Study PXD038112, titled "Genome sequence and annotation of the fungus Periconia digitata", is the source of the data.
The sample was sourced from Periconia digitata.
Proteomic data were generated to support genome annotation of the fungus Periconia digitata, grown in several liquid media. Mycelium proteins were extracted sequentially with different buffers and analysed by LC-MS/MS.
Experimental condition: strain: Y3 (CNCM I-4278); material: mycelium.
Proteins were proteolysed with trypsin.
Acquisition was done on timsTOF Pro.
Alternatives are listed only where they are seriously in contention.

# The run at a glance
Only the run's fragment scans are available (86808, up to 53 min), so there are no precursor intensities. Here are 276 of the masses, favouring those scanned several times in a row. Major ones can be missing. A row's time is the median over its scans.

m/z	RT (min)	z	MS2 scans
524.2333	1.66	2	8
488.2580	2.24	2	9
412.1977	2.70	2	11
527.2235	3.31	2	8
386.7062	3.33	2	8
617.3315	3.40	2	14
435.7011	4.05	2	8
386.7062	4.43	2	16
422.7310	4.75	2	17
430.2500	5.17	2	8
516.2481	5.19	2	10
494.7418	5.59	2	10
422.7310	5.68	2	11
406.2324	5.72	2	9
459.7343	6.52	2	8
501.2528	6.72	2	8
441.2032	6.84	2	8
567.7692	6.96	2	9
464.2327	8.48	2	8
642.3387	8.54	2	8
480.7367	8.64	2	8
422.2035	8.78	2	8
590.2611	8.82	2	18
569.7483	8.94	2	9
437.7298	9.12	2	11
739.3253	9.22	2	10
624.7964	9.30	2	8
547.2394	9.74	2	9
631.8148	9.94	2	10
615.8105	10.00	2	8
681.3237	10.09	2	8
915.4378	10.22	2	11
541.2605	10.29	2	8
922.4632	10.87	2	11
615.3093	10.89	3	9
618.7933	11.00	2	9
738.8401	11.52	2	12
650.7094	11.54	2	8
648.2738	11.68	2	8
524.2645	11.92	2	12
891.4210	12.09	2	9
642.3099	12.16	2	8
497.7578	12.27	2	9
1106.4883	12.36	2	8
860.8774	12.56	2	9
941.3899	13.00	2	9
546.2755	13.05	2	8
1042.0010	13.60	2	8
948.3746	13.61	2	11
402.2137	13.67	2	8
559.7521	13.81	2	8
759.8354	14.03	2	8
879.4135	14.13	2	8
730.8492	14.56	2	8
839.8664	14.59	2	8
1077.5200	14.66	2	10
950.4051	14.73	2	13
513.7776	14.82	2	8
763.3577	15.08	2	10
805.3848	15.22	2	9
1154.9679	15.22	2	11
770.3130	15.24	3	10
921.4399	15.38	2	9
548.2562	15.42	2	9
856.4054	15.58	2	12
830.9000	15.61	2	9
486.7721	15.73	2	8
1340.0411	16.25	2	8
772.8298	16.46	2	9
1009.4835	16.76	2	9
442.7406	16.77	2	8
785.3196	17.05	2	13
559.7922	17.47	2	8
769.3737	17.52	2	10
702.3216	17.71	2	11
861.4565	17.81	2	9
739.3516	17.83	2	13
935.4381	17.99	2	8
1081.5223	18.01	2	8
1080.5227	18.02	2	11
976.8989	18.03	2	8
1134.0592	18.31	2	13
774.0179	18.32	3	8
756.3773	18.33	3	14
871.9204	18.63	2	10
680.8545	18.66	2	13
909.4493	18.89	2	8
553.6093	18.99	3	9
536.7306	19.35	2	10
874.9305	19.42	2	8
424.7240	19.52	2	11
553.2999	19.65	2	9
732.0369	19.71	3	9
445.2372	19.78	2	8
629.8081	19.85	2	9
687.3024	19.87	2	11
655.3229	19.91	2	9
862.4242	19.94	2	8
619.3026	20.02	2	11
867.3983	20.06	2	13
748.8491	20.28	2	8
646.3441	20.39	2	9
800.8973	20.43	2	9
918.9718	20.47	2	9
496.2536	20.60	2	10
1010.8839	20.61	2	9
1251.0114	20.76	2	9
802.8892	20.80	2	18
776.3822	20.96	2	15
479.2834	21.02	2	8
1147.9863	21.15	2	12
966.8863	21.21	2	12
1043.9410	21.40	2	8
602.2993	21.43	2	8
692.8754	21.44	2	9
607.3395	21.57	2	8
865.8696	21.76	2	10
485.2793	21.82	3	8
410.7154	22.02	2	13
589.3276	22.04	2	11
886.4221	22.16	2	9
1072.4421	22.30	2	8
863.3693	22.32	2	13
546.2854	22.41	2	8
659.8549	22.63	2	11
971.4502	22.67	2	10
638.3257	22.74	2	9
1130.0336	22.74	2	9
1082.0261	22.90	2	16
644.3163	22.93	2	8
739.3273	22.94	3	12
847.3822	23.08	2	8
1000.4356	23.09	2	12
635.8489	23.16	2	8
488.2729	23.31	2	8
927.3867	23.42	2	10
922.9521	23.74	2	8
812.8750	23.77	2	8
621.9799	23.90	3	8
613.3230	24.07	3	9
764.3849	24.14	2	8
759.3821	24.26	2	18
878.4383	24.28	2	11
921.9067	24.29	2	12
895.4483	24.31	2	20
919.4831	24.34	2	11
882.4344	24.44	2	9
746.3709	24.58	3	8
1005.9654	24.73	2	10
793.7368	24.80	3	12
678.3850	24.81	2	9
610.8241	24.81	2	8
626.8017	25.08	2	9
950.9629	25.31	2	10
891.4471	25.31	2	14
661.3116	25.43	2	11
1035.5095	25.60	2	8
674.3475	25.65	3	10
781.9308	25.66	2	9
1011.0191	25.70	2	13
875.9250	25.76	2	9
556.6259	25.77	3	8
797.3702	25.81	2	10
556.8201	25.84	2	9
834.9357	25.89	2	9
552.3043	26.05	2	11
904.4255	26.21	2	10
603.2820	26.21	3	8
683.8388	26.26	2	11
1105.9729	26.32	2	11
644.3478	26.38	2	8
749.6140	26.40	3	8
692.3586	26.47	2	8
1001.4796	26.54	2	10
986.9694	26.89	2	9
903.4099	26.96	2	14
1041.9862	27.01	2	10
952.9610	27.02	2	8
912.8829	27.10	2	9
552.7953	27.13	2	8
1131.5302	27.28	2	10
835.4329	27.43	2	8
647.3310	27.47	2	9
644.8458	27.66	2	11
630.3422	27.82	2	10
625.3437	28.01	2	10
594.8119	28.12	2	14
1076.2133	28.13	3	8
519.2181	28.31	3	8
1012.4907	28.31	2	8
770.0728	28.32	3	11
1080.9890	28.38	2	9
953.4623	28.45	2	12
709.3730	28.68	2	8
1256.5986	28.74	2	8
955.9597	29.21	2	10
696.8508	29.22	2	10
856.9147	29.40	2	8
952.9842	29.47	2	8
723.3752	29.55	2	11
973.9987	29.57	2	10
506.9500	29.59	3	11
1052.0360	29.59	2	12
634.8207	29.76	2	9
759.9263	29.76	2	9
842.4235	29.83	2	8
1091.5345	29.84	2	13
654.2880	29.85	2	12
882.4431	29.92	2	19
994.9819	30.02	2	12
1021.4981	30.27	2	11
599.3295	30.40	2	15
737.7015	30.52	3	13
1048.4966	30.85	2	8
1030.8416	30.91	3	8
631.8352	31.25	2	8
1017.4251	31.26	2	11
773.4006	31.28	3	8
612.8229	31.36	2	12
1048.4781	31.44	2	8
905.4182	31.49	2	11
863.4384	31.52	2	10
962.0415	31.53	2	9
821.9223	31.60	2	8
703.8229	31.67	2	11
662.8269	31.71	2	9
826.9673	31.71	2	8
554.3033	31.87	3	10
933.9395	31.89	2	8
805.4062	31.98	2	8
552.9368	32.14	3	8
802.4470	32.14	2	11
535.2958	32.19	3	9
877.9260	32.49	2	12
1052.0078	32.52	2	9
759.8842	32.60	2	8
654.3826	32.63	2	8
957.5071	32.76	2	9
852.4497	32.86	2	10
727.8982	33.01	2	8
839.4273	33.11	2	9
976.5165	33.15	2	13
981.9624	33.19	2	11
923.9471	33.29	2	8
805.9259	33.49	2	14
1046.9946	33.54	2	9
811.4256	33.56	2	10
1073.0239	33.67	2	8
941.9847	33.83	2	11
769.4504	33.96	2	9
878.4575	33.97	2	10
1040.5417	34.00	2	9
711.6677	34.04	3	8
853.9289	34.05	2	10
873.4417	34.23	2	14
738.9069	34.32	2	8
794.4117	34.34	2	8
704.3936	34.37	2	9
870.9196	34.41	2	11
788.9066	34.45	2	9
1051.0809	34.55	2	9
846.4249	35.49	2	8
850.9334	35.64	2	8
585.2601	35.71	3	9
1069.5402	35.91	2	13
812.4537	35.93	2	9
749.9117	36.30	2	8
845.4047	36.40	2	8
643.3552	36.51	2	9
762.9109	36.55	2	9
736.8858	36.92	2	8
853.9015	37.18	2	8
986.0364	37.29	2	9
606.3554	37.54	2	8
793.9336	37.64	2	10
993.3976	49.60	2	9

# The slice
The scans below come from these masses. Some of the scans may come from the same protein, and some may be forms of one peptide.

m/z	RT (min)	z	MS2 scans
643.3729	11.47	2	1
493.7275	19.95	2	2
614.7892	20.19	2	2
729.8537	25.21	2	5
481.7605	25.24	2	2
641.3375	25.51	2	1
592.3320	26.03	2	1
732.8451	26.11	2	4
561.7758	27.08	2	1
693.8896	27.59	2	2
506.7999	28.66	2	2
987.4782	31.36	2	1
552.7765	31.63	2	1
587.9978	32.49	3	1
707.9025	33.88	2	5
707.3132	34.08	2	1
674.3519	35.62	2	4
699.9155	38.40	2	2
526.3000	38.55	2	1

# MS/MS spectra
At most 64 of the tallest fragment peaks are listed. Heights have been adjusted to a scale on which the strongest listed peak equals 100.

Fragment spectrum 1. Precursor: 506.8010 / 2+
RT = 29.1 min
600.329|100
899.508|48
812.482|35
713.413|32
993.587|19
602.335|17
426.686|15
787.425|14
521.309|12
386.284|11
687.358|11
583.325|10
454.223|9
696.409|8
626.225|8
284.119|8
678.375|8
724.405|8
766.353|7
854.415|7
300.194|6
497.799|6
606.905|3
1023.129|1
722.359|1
Rank 1: LSVLPEGLGK
Estimated confidence: 90%
Source protein: CCR4-Not complex 3'-5'-exoribonuclease subunit Ccr4 (PDIGIT_LOCUS12141, A0A9W4XPL4)
Fragment matches:
284.119  int. PEG
454.223  int. PEGLG
497.799  parent-18^2+
600.329  y6
678.375  b7-18
713.413  y7
812.482  y8
899.508  y9

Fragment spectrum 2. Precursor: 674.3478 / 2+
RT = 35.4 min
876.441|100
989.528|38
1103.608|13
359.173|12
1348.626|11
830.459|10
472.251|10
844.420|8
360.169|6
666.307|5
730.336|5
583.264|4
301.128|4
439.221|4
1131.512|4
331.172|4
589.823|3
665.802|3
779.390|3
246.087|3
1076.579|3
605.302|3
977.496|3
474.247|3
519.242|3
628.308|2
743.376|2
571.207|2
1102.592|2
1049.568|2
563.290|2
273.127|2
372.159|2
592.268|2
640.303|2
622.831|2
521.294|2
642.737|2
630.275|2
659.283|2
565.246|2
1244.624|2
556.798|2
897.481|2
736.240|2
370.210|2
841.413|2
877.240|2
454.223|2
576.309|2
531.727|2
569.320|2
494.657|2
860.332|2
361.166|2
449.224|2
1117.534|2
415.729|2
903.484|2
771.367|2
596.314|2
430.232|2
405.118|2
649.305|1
Rank 1: NMLLPIQDEFK
Estimated confidence: 99%
Source protein: Ankyrin repeat protein nuc-2 (PDIGIT_LOCUS11836, A0A9W4XP77)
Fragment matches:
246.087  b2
359.173  b3
472.251  b4
666.307  y5
730.336  int. PIQDEF
779.390  y6
876.441  y7
989.528  y8

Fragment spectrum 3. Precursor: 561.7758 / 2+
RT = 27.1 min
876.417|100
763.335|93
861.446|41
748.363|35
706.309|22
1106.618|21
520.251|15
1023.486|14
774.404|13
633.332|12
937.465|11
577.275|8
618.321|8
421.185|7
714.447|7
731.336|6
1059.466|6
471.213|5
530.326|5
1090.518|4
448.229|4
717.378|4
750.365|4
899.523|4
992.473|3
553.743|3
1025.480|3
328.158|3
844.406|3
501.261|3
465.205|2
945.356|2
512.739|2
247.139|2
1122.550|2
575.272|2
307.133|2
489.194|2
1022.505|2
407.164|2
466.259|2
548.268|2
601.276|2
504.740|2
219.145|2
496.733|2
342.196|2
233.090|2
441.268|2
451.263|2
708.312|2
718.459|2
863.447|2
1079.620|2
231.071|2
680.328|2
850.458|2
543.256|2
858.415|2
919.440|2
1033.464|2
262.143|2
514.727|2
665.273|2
Rank 1: VFLGEELC(cam)R
Estimated confidence: 99%
Source protein: Cytochrome P450 monooxygenase (PDIGIT_LOCUS14606, A0A9W4UT87)
Fragment matches:
219.145  a2
247.139  b2
448.229  y3
577.275  y4
706.309  y5
763.335  y6
858.415  y7-18
876.417  y7
1023.486  y8
1122.550  parent
Another precursor seems to contribute: EMLDLVNC(cam)K (2+, m/z 561.27): y3 421.185, b4 489.194, y4 520.251, y5 633.332, y6 748.363, y7 861.446

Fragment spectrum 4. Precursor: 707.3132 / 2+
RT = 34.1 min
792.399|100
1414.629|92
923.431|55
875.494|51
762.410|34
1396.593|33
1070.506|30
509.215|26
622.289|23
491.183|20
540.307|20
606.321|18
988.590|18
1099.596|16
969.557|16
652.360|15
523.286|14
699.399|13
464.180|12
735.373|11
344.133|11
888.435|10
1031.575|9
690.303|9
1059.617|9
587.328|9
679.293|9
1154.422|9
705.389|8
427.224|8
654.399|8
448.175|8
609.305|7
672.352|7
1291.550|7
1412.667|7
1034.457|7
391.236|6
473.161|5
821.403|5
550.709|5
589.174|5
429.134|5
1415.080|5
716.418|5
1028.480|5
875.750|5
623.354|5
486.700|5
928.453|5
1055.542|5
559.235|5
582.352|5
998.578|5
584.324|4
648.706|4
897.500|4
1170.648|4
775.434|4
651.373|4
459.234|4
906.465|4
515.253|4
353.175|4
Rank 1: DNNFMGLIC(cam)SSR
Estimated confidence: 99%
Source protein: Ankyrin repeat protein nuc-2 (PDIGIT_LOCUS11836, A0A9W4XP77)
Fragment matches:
491.183  b4
509.215  y4
622.289  y5
735.373  y6
792.399  y7
923.431  y8
1070.506  y9
Another precursor seems to contribute: LGANAILGVSMAVAK (2+, m/z 707.90): b5 427.224, b6 540.307, y6 606.321, y7 705.389, y8 762.410, y9 875.494, y11 1059.617

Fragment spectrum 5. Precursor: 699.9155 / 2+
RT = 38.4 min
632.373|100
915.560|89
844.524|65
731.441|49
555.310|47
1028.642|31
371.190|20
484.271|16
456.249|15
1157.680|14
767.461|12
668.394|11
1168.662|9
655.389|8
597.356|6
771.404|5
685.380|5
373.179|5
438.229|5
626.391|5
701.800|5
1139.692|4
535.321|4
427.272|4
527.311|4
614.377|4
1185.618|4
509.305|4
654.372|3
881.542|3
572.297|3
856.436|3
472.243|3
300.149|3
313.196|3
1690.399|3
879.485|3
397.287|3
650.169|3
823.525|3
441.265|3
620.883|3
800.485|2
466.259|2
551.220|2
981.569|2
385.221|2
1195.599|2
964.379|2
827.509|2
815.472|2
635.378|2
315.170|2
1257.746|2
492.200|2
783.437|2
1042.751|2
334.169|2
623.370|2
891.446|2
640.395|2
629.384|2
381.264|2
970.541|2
Rank 1: AAVELAIVPQFLK
Estimated confidence: 99%
Source protein: Cytochrome P450 monooxygenase (PDIGIT_LOCUS14606, A0A9W4UT87)
Fragment matches:
371.190  b4
466.259  b5-18
484.271  b5
535.321  y4
555.310  b6
632.373  y5
640.395  a7
655.389  y12-18^2+
668.394  b7
731.441  y6
767.461  b8
844.524  y7
915.560  y8
1028.642  y9
1157.680  y10

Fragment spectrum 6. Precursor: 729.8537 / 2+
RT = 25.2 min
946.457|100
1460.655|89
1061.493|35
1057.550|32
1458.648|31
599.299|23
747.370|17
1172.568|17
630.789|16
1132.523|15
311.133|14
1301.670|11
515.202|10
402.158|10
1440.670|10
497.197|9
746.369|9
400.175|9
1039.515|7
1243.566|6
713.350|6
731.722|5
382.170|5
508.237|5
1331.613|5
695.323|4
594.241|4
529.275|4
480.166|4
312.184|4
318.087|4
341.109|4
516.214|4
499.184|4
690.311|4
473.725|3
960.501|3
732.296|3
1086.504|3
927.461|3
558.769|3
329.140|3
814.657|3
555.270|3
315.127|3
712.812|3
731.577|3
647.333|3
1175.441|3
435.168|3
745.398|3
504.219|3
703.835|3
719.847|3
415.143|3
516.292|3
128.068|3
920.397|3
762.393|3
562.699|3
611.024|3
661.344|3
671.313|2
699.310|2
Rank 1: ASQDPTIFPEPEK
Estimated confidence: 99%
Source protein: Cytochrome P450 monooxygenase (PDIGIT_LOCUS14606, A0A9W4UT87)
Fragment matches:
402.158  b4
529.275  y9^2+
599.299  y5
695.323  b7-18
713.350  b7
746.369  y6
960.501  y8
1057.550  y9
1086.504  b10
1172.568  y10
Another precursor seems to contribute: EAQADPSDDMILR (2+, m/z 730.84): y8 946.457, y9 1061.493, y10 1132.523, y12 1331.613

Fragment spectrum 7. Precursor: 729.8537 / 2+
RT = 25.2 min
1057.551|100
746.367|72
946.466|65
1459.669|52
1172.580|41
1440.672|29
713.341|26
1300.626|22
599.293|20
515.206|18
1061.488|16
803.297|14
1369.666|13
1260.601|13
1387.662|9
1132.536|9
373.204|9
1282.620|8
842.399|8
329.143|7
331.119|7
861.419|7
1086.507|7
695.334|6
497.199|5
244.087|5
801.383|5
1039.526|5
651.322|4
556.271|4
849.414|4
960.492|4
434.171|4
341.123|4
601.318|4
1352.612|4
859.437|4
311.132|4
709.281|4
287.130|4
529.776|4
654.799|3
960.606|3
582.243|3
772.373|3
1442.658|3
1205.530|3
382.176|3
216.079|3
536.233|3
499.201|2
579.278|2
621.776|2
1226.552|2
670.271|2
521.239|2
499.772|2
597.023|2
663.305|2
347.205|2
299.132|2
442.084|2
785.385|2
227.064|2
Same precursor as scan 6 and at about the same time. The peaks in common include that scan's b7, b10, y5, y6, y8, y9 and y10.
Rank 1: ASQDPTIFPEPEK
Estimated confidence: 99%
Source protein: Cytochrome P450 monooxygenase (PDIGIT_LOCUS14606, A0A9W4UT87)
Fragment matches:
287.130  b3
331.119  int. SQD
373.204  y3
499.201  b5
582.243  b6-18
599.293  y5
695.334  b7-18
713.341  b7
746.367  y6
842.399  b8-18
859.437  y7
960.492  y8
1039.526  y9-18
1057.551  y9
1086.507  b10
1172.580  y10
1282.620  y11-18
1300.626  y11
1369.666  y12-18
1387.662  y12

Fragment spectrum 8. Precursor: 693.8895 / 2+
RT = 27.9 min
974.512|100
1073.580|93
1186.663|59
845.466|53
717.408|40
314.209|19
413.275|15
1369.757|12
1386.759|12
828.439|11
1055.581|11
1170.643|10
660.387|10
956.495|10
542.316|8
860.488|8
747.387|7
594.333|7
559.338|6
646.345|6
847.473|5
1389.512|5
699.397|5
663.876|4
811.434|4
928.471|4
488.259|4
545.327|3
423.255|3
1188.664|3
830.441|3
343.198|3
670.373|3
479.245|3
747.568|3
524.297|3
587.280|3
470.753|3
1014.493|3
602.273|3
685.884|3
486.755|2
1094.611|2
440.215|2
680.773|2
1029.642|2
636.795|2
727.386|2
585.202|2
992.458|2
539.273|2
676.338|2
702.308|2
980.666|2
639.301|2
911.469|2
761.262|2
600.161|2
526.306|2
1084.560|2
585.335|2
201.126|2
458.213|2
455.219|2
Rank 1: SIIVEQGTGELIK
Estimated confidence: 99%
Source protein: CCR4-Not complex 3'-5'-exoribonuclease subunit Ccr4 (PDIGIT_LOCUS12141, A0A9W4XPL4)
Fragment matches:
201.126  b2
314.209  b3
413.275  b4
479.245  y9-17^2+
524.297  b5-18
542.316  b5
559.338  y5
660.387  y6
670.373  b6
699.397  y7-18
717.408  y7
727.386  b7
828.439  b8
845.466  y8
956.495  y9-18
974.512  y9
1014.493  b10
1055.581  y10-18
1073.580  y10
1186.663  y11

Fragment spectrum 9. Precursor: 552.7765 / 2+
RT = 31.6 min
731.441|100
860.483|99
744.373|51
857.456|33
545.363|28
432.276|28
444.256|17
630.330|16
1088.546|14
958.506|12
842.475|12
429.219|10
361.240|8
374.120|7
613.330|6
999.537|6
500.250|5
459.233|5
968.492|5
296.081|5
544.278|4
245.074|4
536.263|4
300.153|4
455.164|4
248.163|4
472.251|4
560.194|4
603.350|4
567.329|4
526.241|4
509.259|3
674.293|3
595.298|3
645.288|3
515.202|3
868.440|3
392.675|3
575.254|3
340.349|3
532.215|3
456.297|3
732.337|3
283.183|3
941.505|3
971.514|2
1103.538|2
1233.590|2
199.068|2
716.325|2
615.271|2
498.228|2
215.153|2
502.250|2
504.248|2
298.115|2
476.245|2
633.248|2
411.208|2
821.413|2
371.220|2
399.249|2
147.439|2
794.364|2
Rank 1: DEEWLAITK
Estimated confidence: 99%
Source protein: Cytochrome P450 monooxygenase (PDIGIT_LOCUS14606, A0A9W4UT87)
Fragment matches:
245.074  b2
248.163  y2
361.240  y3
374.120  b3
432.276  y4
500.250  int. EWLA
544.278  parent-17^2+
545.363  y5
560.194  b4
731.441  y6
842.475  y7-18
860.483  y7
971.514  y8-18

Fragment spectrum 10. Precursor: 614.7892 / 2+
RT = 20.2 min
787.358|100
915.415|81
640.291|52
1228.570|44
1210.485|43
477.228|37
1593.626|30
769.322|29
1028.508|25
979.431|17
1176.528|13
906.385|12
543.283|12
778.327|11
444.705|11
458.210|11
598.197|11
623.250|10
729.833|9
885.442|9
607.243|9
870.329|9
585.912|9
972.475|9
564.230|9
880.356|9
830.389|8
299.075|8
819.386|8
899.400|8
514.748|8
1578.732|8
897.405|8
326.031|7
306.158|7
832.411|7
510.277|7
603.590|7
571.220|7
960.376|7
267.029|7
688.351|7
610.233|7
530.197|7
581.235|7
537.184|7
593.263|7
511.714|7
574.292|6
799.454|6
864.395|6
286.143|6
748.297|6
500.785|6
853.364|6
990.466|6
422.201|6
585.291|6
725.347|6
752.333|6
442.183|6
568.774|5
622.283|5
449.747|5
Rank 1: EAIQFYDSQK
Estimated confidence: 99%
Source protein: Ankyrin repeat protein nuc-2 (PDIGIT_LOCUS11836, A0A9W4XP77)
Fragment matches:
458.210  y7^2+
477.228  y4
514.748  y8^2+
622.283  y5-18
640.291  y5
787.358  y6
897.405  y7-18
915.415  y7
1028.508  y8
1228.570  parent

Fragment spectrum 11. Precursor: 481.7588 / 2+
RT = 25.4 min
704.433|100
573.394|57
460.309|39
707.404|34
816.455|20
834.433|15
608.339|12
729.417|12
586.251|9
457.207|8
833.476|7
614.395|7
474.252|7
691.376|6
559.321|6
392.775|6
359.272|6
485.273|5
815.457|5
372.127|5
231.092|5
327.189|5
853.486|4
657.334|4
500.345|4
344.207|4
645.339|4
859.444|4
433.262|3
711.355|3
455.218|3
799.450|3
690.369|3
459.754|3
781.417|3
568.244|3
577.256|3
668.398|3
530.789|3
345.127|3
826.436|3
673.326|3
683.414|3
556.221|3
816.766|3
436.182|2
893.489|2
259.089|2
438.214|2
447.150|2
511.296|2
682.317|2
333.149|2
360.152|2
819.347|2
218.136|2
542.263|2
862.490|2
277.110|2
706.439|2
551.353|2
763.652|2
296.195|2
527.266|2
Rank 1: EEMITVLK
Estimated confidence: 99%
Source protein: Cytochrome P450 monooxygenase (PDIGIT_LOCUS14606, A0A9W4UT87)
Fragment matches:
259.089  b2
344.207  y6-17^2+
460.309  y4
573.394  y5
586.251  b5-18
704.433  y6
815.457  y7-18
816.455  y7-17
833.476  y7

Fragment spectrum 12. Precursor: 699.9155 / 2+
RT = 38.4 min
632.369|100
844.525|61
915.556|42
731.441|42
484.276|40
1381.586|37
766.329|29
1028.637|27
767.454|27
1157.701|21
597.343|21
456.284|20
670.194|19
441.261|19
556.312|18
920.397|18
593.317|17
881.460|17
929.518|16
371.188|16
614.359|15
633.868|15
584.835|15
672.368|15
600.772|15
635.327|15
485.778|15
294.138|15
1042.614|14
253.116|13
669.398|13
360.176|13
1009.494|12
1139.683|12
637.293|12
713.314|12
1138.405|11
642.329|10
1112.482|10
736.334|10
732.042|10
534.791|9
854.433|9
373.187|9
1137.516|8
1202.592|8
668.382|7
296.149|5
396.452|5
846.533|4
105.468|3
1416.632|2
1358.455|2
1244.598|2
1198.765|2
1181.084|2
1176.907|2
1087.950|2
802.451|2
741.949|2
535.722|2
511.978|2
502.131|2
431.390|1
The same precursor as scan 5 and at about the same time. Recurring here: scan 5's b7, b8, y5, y6, y7, y8, y9 and y10.
Rank 1: AAVELAIVPQFLK
Estimated confidence: 99%
Source protein: Cytochrome P450 monooxygenase (PDIGIT_LOCUS14606, A0A9W4UT87)
Fragment matches:
371.188  b4
484.276  b5
632.369  y5
668.382  b7
731.441  y6
767.454  b8
844.525  y7
915.556  y8
1028.637  y9
1139.683  y10-18
1157.701  y10

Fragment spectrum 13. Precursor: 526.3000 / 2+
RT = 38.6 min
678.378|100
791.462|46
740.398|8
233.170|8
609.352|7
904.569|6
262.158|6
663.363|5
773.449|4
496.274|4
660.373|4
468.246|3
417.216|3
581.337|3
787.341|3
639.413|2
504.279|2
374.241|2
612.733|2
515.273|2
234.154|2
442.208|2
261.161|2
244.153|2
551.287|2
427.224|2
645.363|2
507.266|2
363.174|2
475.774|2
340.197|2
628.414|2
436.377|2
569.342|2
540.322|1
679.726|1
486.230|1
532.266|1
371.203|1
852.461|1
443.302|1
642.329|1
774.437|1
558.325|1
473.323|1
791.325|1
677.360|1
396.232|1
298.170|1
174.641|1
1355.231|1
Rank 1: FLLPLFSSK
Estimated confidence: 85%
Not ruled out: something else, 15%
Source protein: Cytochrome P450 monooxygenase (PDIGIT_LOCUS14606, A0A9W4UT87)
Fragment matches:
261.161  b2
374.241  b3
396.232  y7^2+
468.246  y4
581.337  y5
660.373  y6-18
678.378  y6
773.449  y7-18
774.437  y7-17
791.462  y7

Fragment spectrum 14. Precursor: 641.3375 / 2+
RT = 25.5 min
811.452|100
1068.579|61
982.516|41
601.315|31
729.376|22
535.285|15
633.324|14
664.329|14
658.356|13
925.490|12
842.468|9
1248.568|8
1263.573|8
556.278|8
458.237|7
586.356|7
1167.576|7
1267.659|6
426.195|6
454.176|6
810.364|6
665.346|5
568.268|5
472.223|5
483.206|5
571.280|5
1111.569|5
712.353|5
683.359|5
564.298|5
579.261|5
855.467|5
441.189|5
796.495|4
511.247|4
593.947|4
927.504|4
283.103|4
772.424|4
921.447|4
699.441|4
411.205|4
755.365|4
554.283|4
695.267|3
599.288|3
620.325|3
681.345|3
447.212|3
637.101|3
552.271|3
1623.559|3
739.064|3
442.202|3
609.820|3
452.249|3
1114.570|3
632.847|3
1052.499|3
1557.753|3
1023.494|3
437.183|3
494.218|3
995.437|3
Rank 1: GIEGNPLPEDIK
Estimated confidence: 99%
Source protein: CCR4-Not complex 3'-5'-exoribonuclease subunit Ccr4 (PDIGIT_LOCUS12141, A0A9W4XPL4)
Fragment matches:
556.278  y10^2+
568.268  b6
601.315  y5
664.329  b7-17
665.346  int. PLPEDI
681.345  b7
811.452  y7
925.490  y8
982.516  y9
1111.569  y10

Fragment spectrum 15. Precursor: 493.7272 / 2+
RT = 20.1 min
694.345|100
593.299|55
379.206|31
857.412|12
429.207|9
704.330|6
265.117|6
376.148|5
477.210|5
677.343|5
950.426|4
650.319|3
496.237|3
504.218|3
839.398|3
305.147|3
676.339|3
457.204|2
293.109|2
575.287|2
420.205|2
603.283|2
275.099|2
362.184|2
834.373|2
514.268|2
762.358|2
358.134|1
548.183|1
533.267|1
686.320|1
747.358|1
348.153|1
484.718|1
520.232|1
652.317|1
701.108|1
Rank 1: EYTVDGFR
Estimated confidence: 99%
Source protein: Cytochrome P450 monooxygenase (PDIGIT_LOCUS14606, A0A9W4UT87)
Fragment matches:
265.117  a2
275.099  b2-18
293.109  b2
376.148  b3-18
379.206  y3
420.205  y7-18^2+
429.207  y7^2+
477.210  y4-17
484.718  parent-18^2+
575.287  y5-18
593.299  y5
676.339  y6-18
694.345  y6
839.398  y7-18
857.412  y7

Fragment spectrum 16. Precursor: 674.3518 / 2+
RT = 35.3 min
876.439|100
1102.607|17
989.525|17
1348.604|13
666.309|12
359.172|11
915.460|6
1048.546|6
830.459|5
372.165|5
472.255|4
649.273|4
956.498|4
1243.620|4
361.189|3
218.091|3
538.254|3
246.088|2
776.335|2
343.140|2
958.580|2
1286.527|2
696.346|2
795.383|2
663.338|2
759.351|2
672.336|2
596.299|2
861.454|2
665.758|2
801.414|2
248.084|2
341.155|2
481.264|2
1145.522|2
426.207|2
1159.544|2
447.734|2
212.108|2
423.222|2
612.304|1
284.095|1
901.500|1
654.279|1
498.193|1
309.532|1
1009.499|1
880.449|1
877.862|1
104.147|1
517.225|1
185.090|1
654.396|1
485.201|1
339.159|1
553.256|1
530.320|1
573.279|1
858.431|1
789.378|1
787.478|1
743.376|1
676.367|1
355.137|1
The same precursor as scan 2 and at about the same time. Shared peaks include scan 2's b2, b3, b4, y5, y7 and y8.
Rank 1: NMLLPIQDEFK
Estimated confidence: 99%
Source protein: Ankyrin repeat protein nuc-2 (PDIGIT_LOCUS11836, A0A9W4XP77)
Fragment matches:
218.091  a2
246.088  b2
359.172  b3
423.222  y3
472.255  b4
649.273  y5-17
666.309  y5
858.431  y7-18
876.439  y7
989.525  y8
1102.607  y9

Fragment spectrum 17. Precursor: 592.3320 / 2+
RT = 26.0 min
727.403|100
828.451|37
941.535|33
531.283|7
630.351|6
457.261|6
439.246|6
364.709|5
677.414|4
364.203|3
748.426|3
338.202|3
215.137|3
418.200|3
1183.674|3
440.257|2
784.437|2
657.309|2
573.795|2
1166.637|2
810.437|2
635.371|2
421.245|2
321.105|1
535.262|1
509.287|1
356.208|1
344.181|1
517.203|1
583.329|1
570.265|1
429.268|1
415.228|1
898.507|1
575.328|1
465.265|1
Rank 1: EIITPVIENR
Estimated confidence: 99%
Source protein: Cytochrome P450 monooxygenase (PDIGIT_LOCUS14606, A0A9W4UT87)
Fragment matches:
215.137  a2
338.202  b3-18
364.203  y6^2+
418.200  y3
429.268  a4
439.246  b4-18
457.261  b4
531.283  y4
583.329  parent-18^2+
630.351  y5
635.371  b6-18
727.403  y6
810.437  y7-18
828.451  y7
941.535  y8

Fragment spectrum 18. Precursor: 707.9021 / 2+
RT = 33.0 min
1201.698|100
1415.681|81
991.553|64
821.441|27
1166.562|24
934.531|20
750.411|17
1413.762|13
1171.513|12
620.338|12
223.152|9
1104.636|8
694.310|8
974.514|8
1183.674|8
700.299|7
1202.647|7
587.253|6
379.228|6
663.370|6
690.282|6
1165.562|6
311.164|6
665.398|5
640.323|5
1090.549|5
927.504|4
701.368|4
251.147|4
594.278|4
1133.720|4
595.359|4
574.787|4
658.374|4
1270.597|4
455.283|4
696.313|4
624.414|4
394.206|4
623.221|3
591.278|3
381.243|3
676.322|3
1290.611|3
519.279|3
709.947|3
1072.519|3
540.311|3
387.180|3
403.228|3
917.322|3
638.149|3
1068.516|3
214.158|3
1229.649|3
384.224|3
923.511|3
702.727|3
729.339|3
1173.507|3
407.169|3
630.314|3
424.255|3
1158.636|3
Rank 1: VNPIGIASLQFQK
Estimated confidence: 99%
Source protein: Cytochrome P450 monooxygenase (PDIGIT_LOCUS14606, A0A9W4UT87)
Fragment matches:
424.255  b4
658.374  y12^2+
663.370  y5
665.398  b7
750.411  y6
821.441  y7
934.531  y8
974.514  y9-17
991.553  y9
1104.636  y10
1183.674  y11-18
1201.698  y11

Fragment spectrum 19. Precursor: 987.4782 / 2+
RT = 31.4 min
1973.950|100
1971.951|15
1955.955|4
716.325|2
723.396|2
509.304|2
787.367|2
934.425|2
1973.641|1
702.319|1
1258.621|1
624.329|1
Rank 1: APQIVDVESTFAGPNADSR
Estimated confidence: 90%
Source protein: Small-subunit processome Utp12 domain-containing protein (PDIGIT_LOCUS1513, A0A9W4U3S0)
Fragment matches:
509.304  b5
624.329  b6
716.325  y7
723.396  b7
787.367  y8
934.425  y9
1258.621  b12

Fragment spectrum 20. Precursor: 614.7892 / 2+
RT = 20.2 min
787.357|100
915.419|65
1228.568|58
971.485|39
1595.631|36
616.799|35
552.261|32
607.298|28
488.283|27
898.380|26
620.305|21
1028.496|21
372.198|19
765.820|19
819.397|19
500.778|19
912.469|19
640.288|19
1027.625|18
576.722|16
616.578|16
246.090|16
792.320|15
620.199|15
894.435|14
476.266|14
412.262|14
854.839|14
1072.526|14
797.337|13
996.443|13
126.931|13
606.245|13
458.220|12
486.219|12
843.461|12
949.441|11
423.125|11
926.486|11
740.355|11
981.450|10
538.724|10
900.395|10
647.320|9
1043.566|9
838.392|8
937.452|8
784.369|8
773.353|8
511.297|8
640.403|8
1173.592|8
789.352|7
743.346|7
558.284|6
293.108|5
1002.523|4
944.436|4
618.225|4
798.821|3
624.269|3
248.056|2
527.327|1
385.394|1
The same precursor as scan 10 and at about the same time. Recurring here: that scan's y5, y6, y7 and y8.
Rank 1: EAIQFYDSQK
Estimated confidence: 90%
Source protein: Ankyrin repeat protein nuc-2 (PDIGIT_LOCUS11836, A0A9W4XP77)
Fragment matches:
640.288  y5
787.357  y6
898.380  y7-17
915.419  y7
1028.496  y8

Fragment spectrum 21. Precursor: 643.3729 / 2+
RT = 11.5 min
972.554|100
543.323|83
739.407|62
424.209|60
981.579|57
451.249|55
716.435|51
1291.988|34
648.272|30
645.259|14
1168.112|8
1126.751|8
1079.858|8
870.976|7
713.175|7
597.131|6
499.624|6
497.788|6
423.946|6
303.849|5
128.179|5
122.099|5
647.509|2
Rank 1: SLIAGQKPSVSAK
Estimated confidence: 90%
Source protein: Small-subunit processome Utp12 domain-containing protein (PDIGIT_LOCUS1513, A0A9W4U3S0)
Fragment matches:
543.323  y11^2+
716.435  y7
972.554  y10
981.579  b10

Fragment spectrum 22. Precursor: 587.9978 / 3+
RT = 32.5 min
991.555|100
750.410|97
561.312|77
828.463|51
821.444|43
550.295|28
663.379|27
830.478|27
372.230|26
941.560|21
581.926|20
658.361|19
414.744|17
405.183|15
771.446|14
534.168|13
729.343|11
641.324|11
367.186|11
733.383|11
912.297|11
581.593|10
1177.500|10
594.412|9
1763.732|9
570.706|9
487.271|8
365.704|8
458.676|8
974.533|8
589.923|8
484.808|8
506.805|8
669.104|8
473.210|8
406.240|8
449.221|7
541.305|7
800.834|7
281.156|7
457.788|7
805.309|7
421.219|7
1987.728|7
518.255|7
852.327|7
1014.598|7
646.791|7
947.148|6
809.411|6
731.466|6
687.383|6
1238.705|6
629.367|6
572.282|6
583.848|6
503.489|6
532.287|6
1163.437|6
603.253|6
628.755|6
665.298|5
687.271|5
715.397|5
Relative to scan 18, this peptide measures about 347.18 Da heavier. Recurring here: scan 18's y5, y6, y7 and y9. Shifted by that mass: scan 18's b4 to 771.446 (b7 here).
Rank 1: LPHVNPIGIASLQFQK
Estimated confidence: 99%
Source protein: Cytochrome P450 monooxygenase (PDIGIT_LOCUS14606, A0A9W4UT87)
Fragment matches:
281.156  b5^2+
414.744  b8^2+
487.271  y9-18^2+
506.805  b10^2+
532.287  y4-18
541.305  b11-18^2+
550.295  y4
561.312  b5
641.324  b6-17
658.361  b6
663.379  y5
733.383  y6-17
750.410  y6
771.446  b7
821.444  y7
828.463  b8
941.560  b9
974.533  y9-17
991.555  y9

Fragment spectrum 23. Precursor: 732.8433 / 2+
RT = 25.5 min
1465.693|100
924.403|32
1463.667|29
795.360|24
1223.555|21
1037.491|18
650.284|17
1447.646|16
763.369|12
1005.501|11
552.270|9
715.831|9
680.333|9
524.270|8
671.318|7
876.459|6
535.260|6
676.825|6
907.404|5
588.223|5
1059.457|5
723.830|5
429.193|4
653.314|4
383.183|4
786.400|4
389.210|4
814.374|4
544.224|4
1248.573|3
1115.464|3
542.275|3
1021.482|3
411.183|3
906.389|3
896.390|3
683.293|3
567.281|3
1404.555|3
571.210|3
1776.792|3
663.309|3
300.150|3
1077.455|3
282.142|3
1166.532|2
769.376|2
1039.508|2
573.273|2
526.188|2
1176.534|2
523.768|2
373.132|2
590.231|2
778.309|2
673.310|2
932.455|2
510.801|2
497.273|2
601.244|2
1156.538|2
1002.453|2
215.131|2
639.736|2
Rank 1: TNDQELLDSC(cam)LR selected as M+1
Estimated confidence: 99%
Source protein: Small-subunit processome Utp12 domain-containing protein (PDIGIT_LOCUS1513, A0A9W4U3S0)
Fragment matches:
535.260  y4
567.281  y9^2+
588.223  b5
650.284  y5
673.310  y11-17^2+
683.293  b6-18
723.830  parent-17^2+
763.369  y6
814.374  b7
876.459  y7
1005.501  y8
1248.573  y10
1463.667  parent

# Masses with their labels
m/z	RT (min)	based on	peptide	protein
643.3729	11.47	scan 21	SLIAGQKPSVSAK	Small-subunit processome Utp12 domain-containing protein (A0A9W4U3S0)
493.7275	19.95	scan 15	EYTVDGFR	Cytochrome P450 monooxygenase (A0A9W4UT87)
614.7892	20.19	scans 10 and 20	EAIQFYDSQK	Ankyrin repeat protein nuc-2 (A0A9W4XP77)
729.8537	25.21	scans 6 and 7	ASQDPTIFPEPEK	Cytochrome P450 monooxygenase (A0A9W4UT87)
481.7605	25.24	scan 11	EEMITVLK	Cytochrome P450 monooxygenase (A0A9W4UT87)
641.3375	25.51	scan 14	GIEGNPLPEDIK	CCR4-Not complex 3'-5'-exoribonuclease subunit Ccr4 (A0A9W4XPL4)
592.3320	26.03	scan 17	EIITPVIENR	Cytochrome P450 monooxygenase (A0A9W4UT87)
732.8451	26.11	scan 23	TNDQELLDSC(cam)LR selected as M+1	Small-subunit processome Utp12 domain-containing protein (A0A9W4U3S0)
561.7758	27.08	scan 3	VFLGEELC(cam)R	Cytochrome P450 monooxygenase (A0A9W4UT87)
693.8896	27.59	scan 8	SIIVEQGTGELIK	CCR4-Not complex 3'-5'-exoribonuclease subunit Ccr4 (A0A9W4XPL4)
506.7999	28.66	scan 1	LSVLPEGLGK	CCR4-Not complex 3'-5'-exoribonuclease subunit Ccr4 (A0A9W4XPL4)
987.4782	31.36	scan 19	APQIVDVESTFAGPNADSR	Small-subunit processome Utp12 domain-containing protein (A0A9W4U3S0)
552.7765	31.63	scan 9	DEEWLAITK	Cytochrome P450 monooxygenase (A0A9W4UT87)
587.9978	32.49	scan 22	LPHVNPIGIASLQFQK	Cytochrome P450 monooxygenase (A0A9W4UT87)
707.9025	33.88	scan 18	VNPIGIASLQFQK	Cytochrome P450 monooxygenase (A0A9W4UT87)
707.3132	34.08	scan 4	DNNFMGLIC(cam)SSR	Ankyrin repeat protein nuc-2 (A0A9W4XP77)
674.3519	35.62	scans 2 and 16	NMLLPIQDEFK	Ankyrin repeat protein nuc-2 (A0A9W4XP77)
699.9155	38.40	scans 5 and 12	AAVELAIVPQFLK	Cytochrome P450 monooxygenase (A0A9W4UT87)
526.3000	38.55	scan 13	FLLPLFSSK	Cytochrome P450 monooxygenase (A0A9W4UT87)

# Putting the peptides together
- Scans 1, 8 and 14: 3 peptides of CCR4-Not complex 3'-5'-exoribonuclease subunit Ccr4 (PDIGIT_LOCUS12141, A0A9W4XPL4). These scans cover residues 265-274 and 328-352 of its 763 residues.
- Scans 2, 4, 10, 16 and 20: 3 peptides of Ankyrin repeat protein nuc-2 (PDIGIT_LOCUS11836, A0A9W4XP77). These scans cover residues 621-630, 649-659 and 976-987 of its 1059 residues.
- Scans 3, 5, 6, 7, 9, 11, 12, 13, 15, 17, 18 and 22: 10 peptides of Cytochrome P450 monooxygenase (PDIGIT_LOCUS14606, A0A9W4UT87). These scans cover residues 39-54, 191-238, 251-260, 333-340 and 401-413 of its 517 residues.
- Scans 19, 21 and 23: 3 peptides of Small-subunit processome Utp12 domain-containing protein (PDIGIT_LOCUS1513, A0A9W4U3S0). These scans cover residues 45-57, 161-179 and 208-219 of its 454 residues.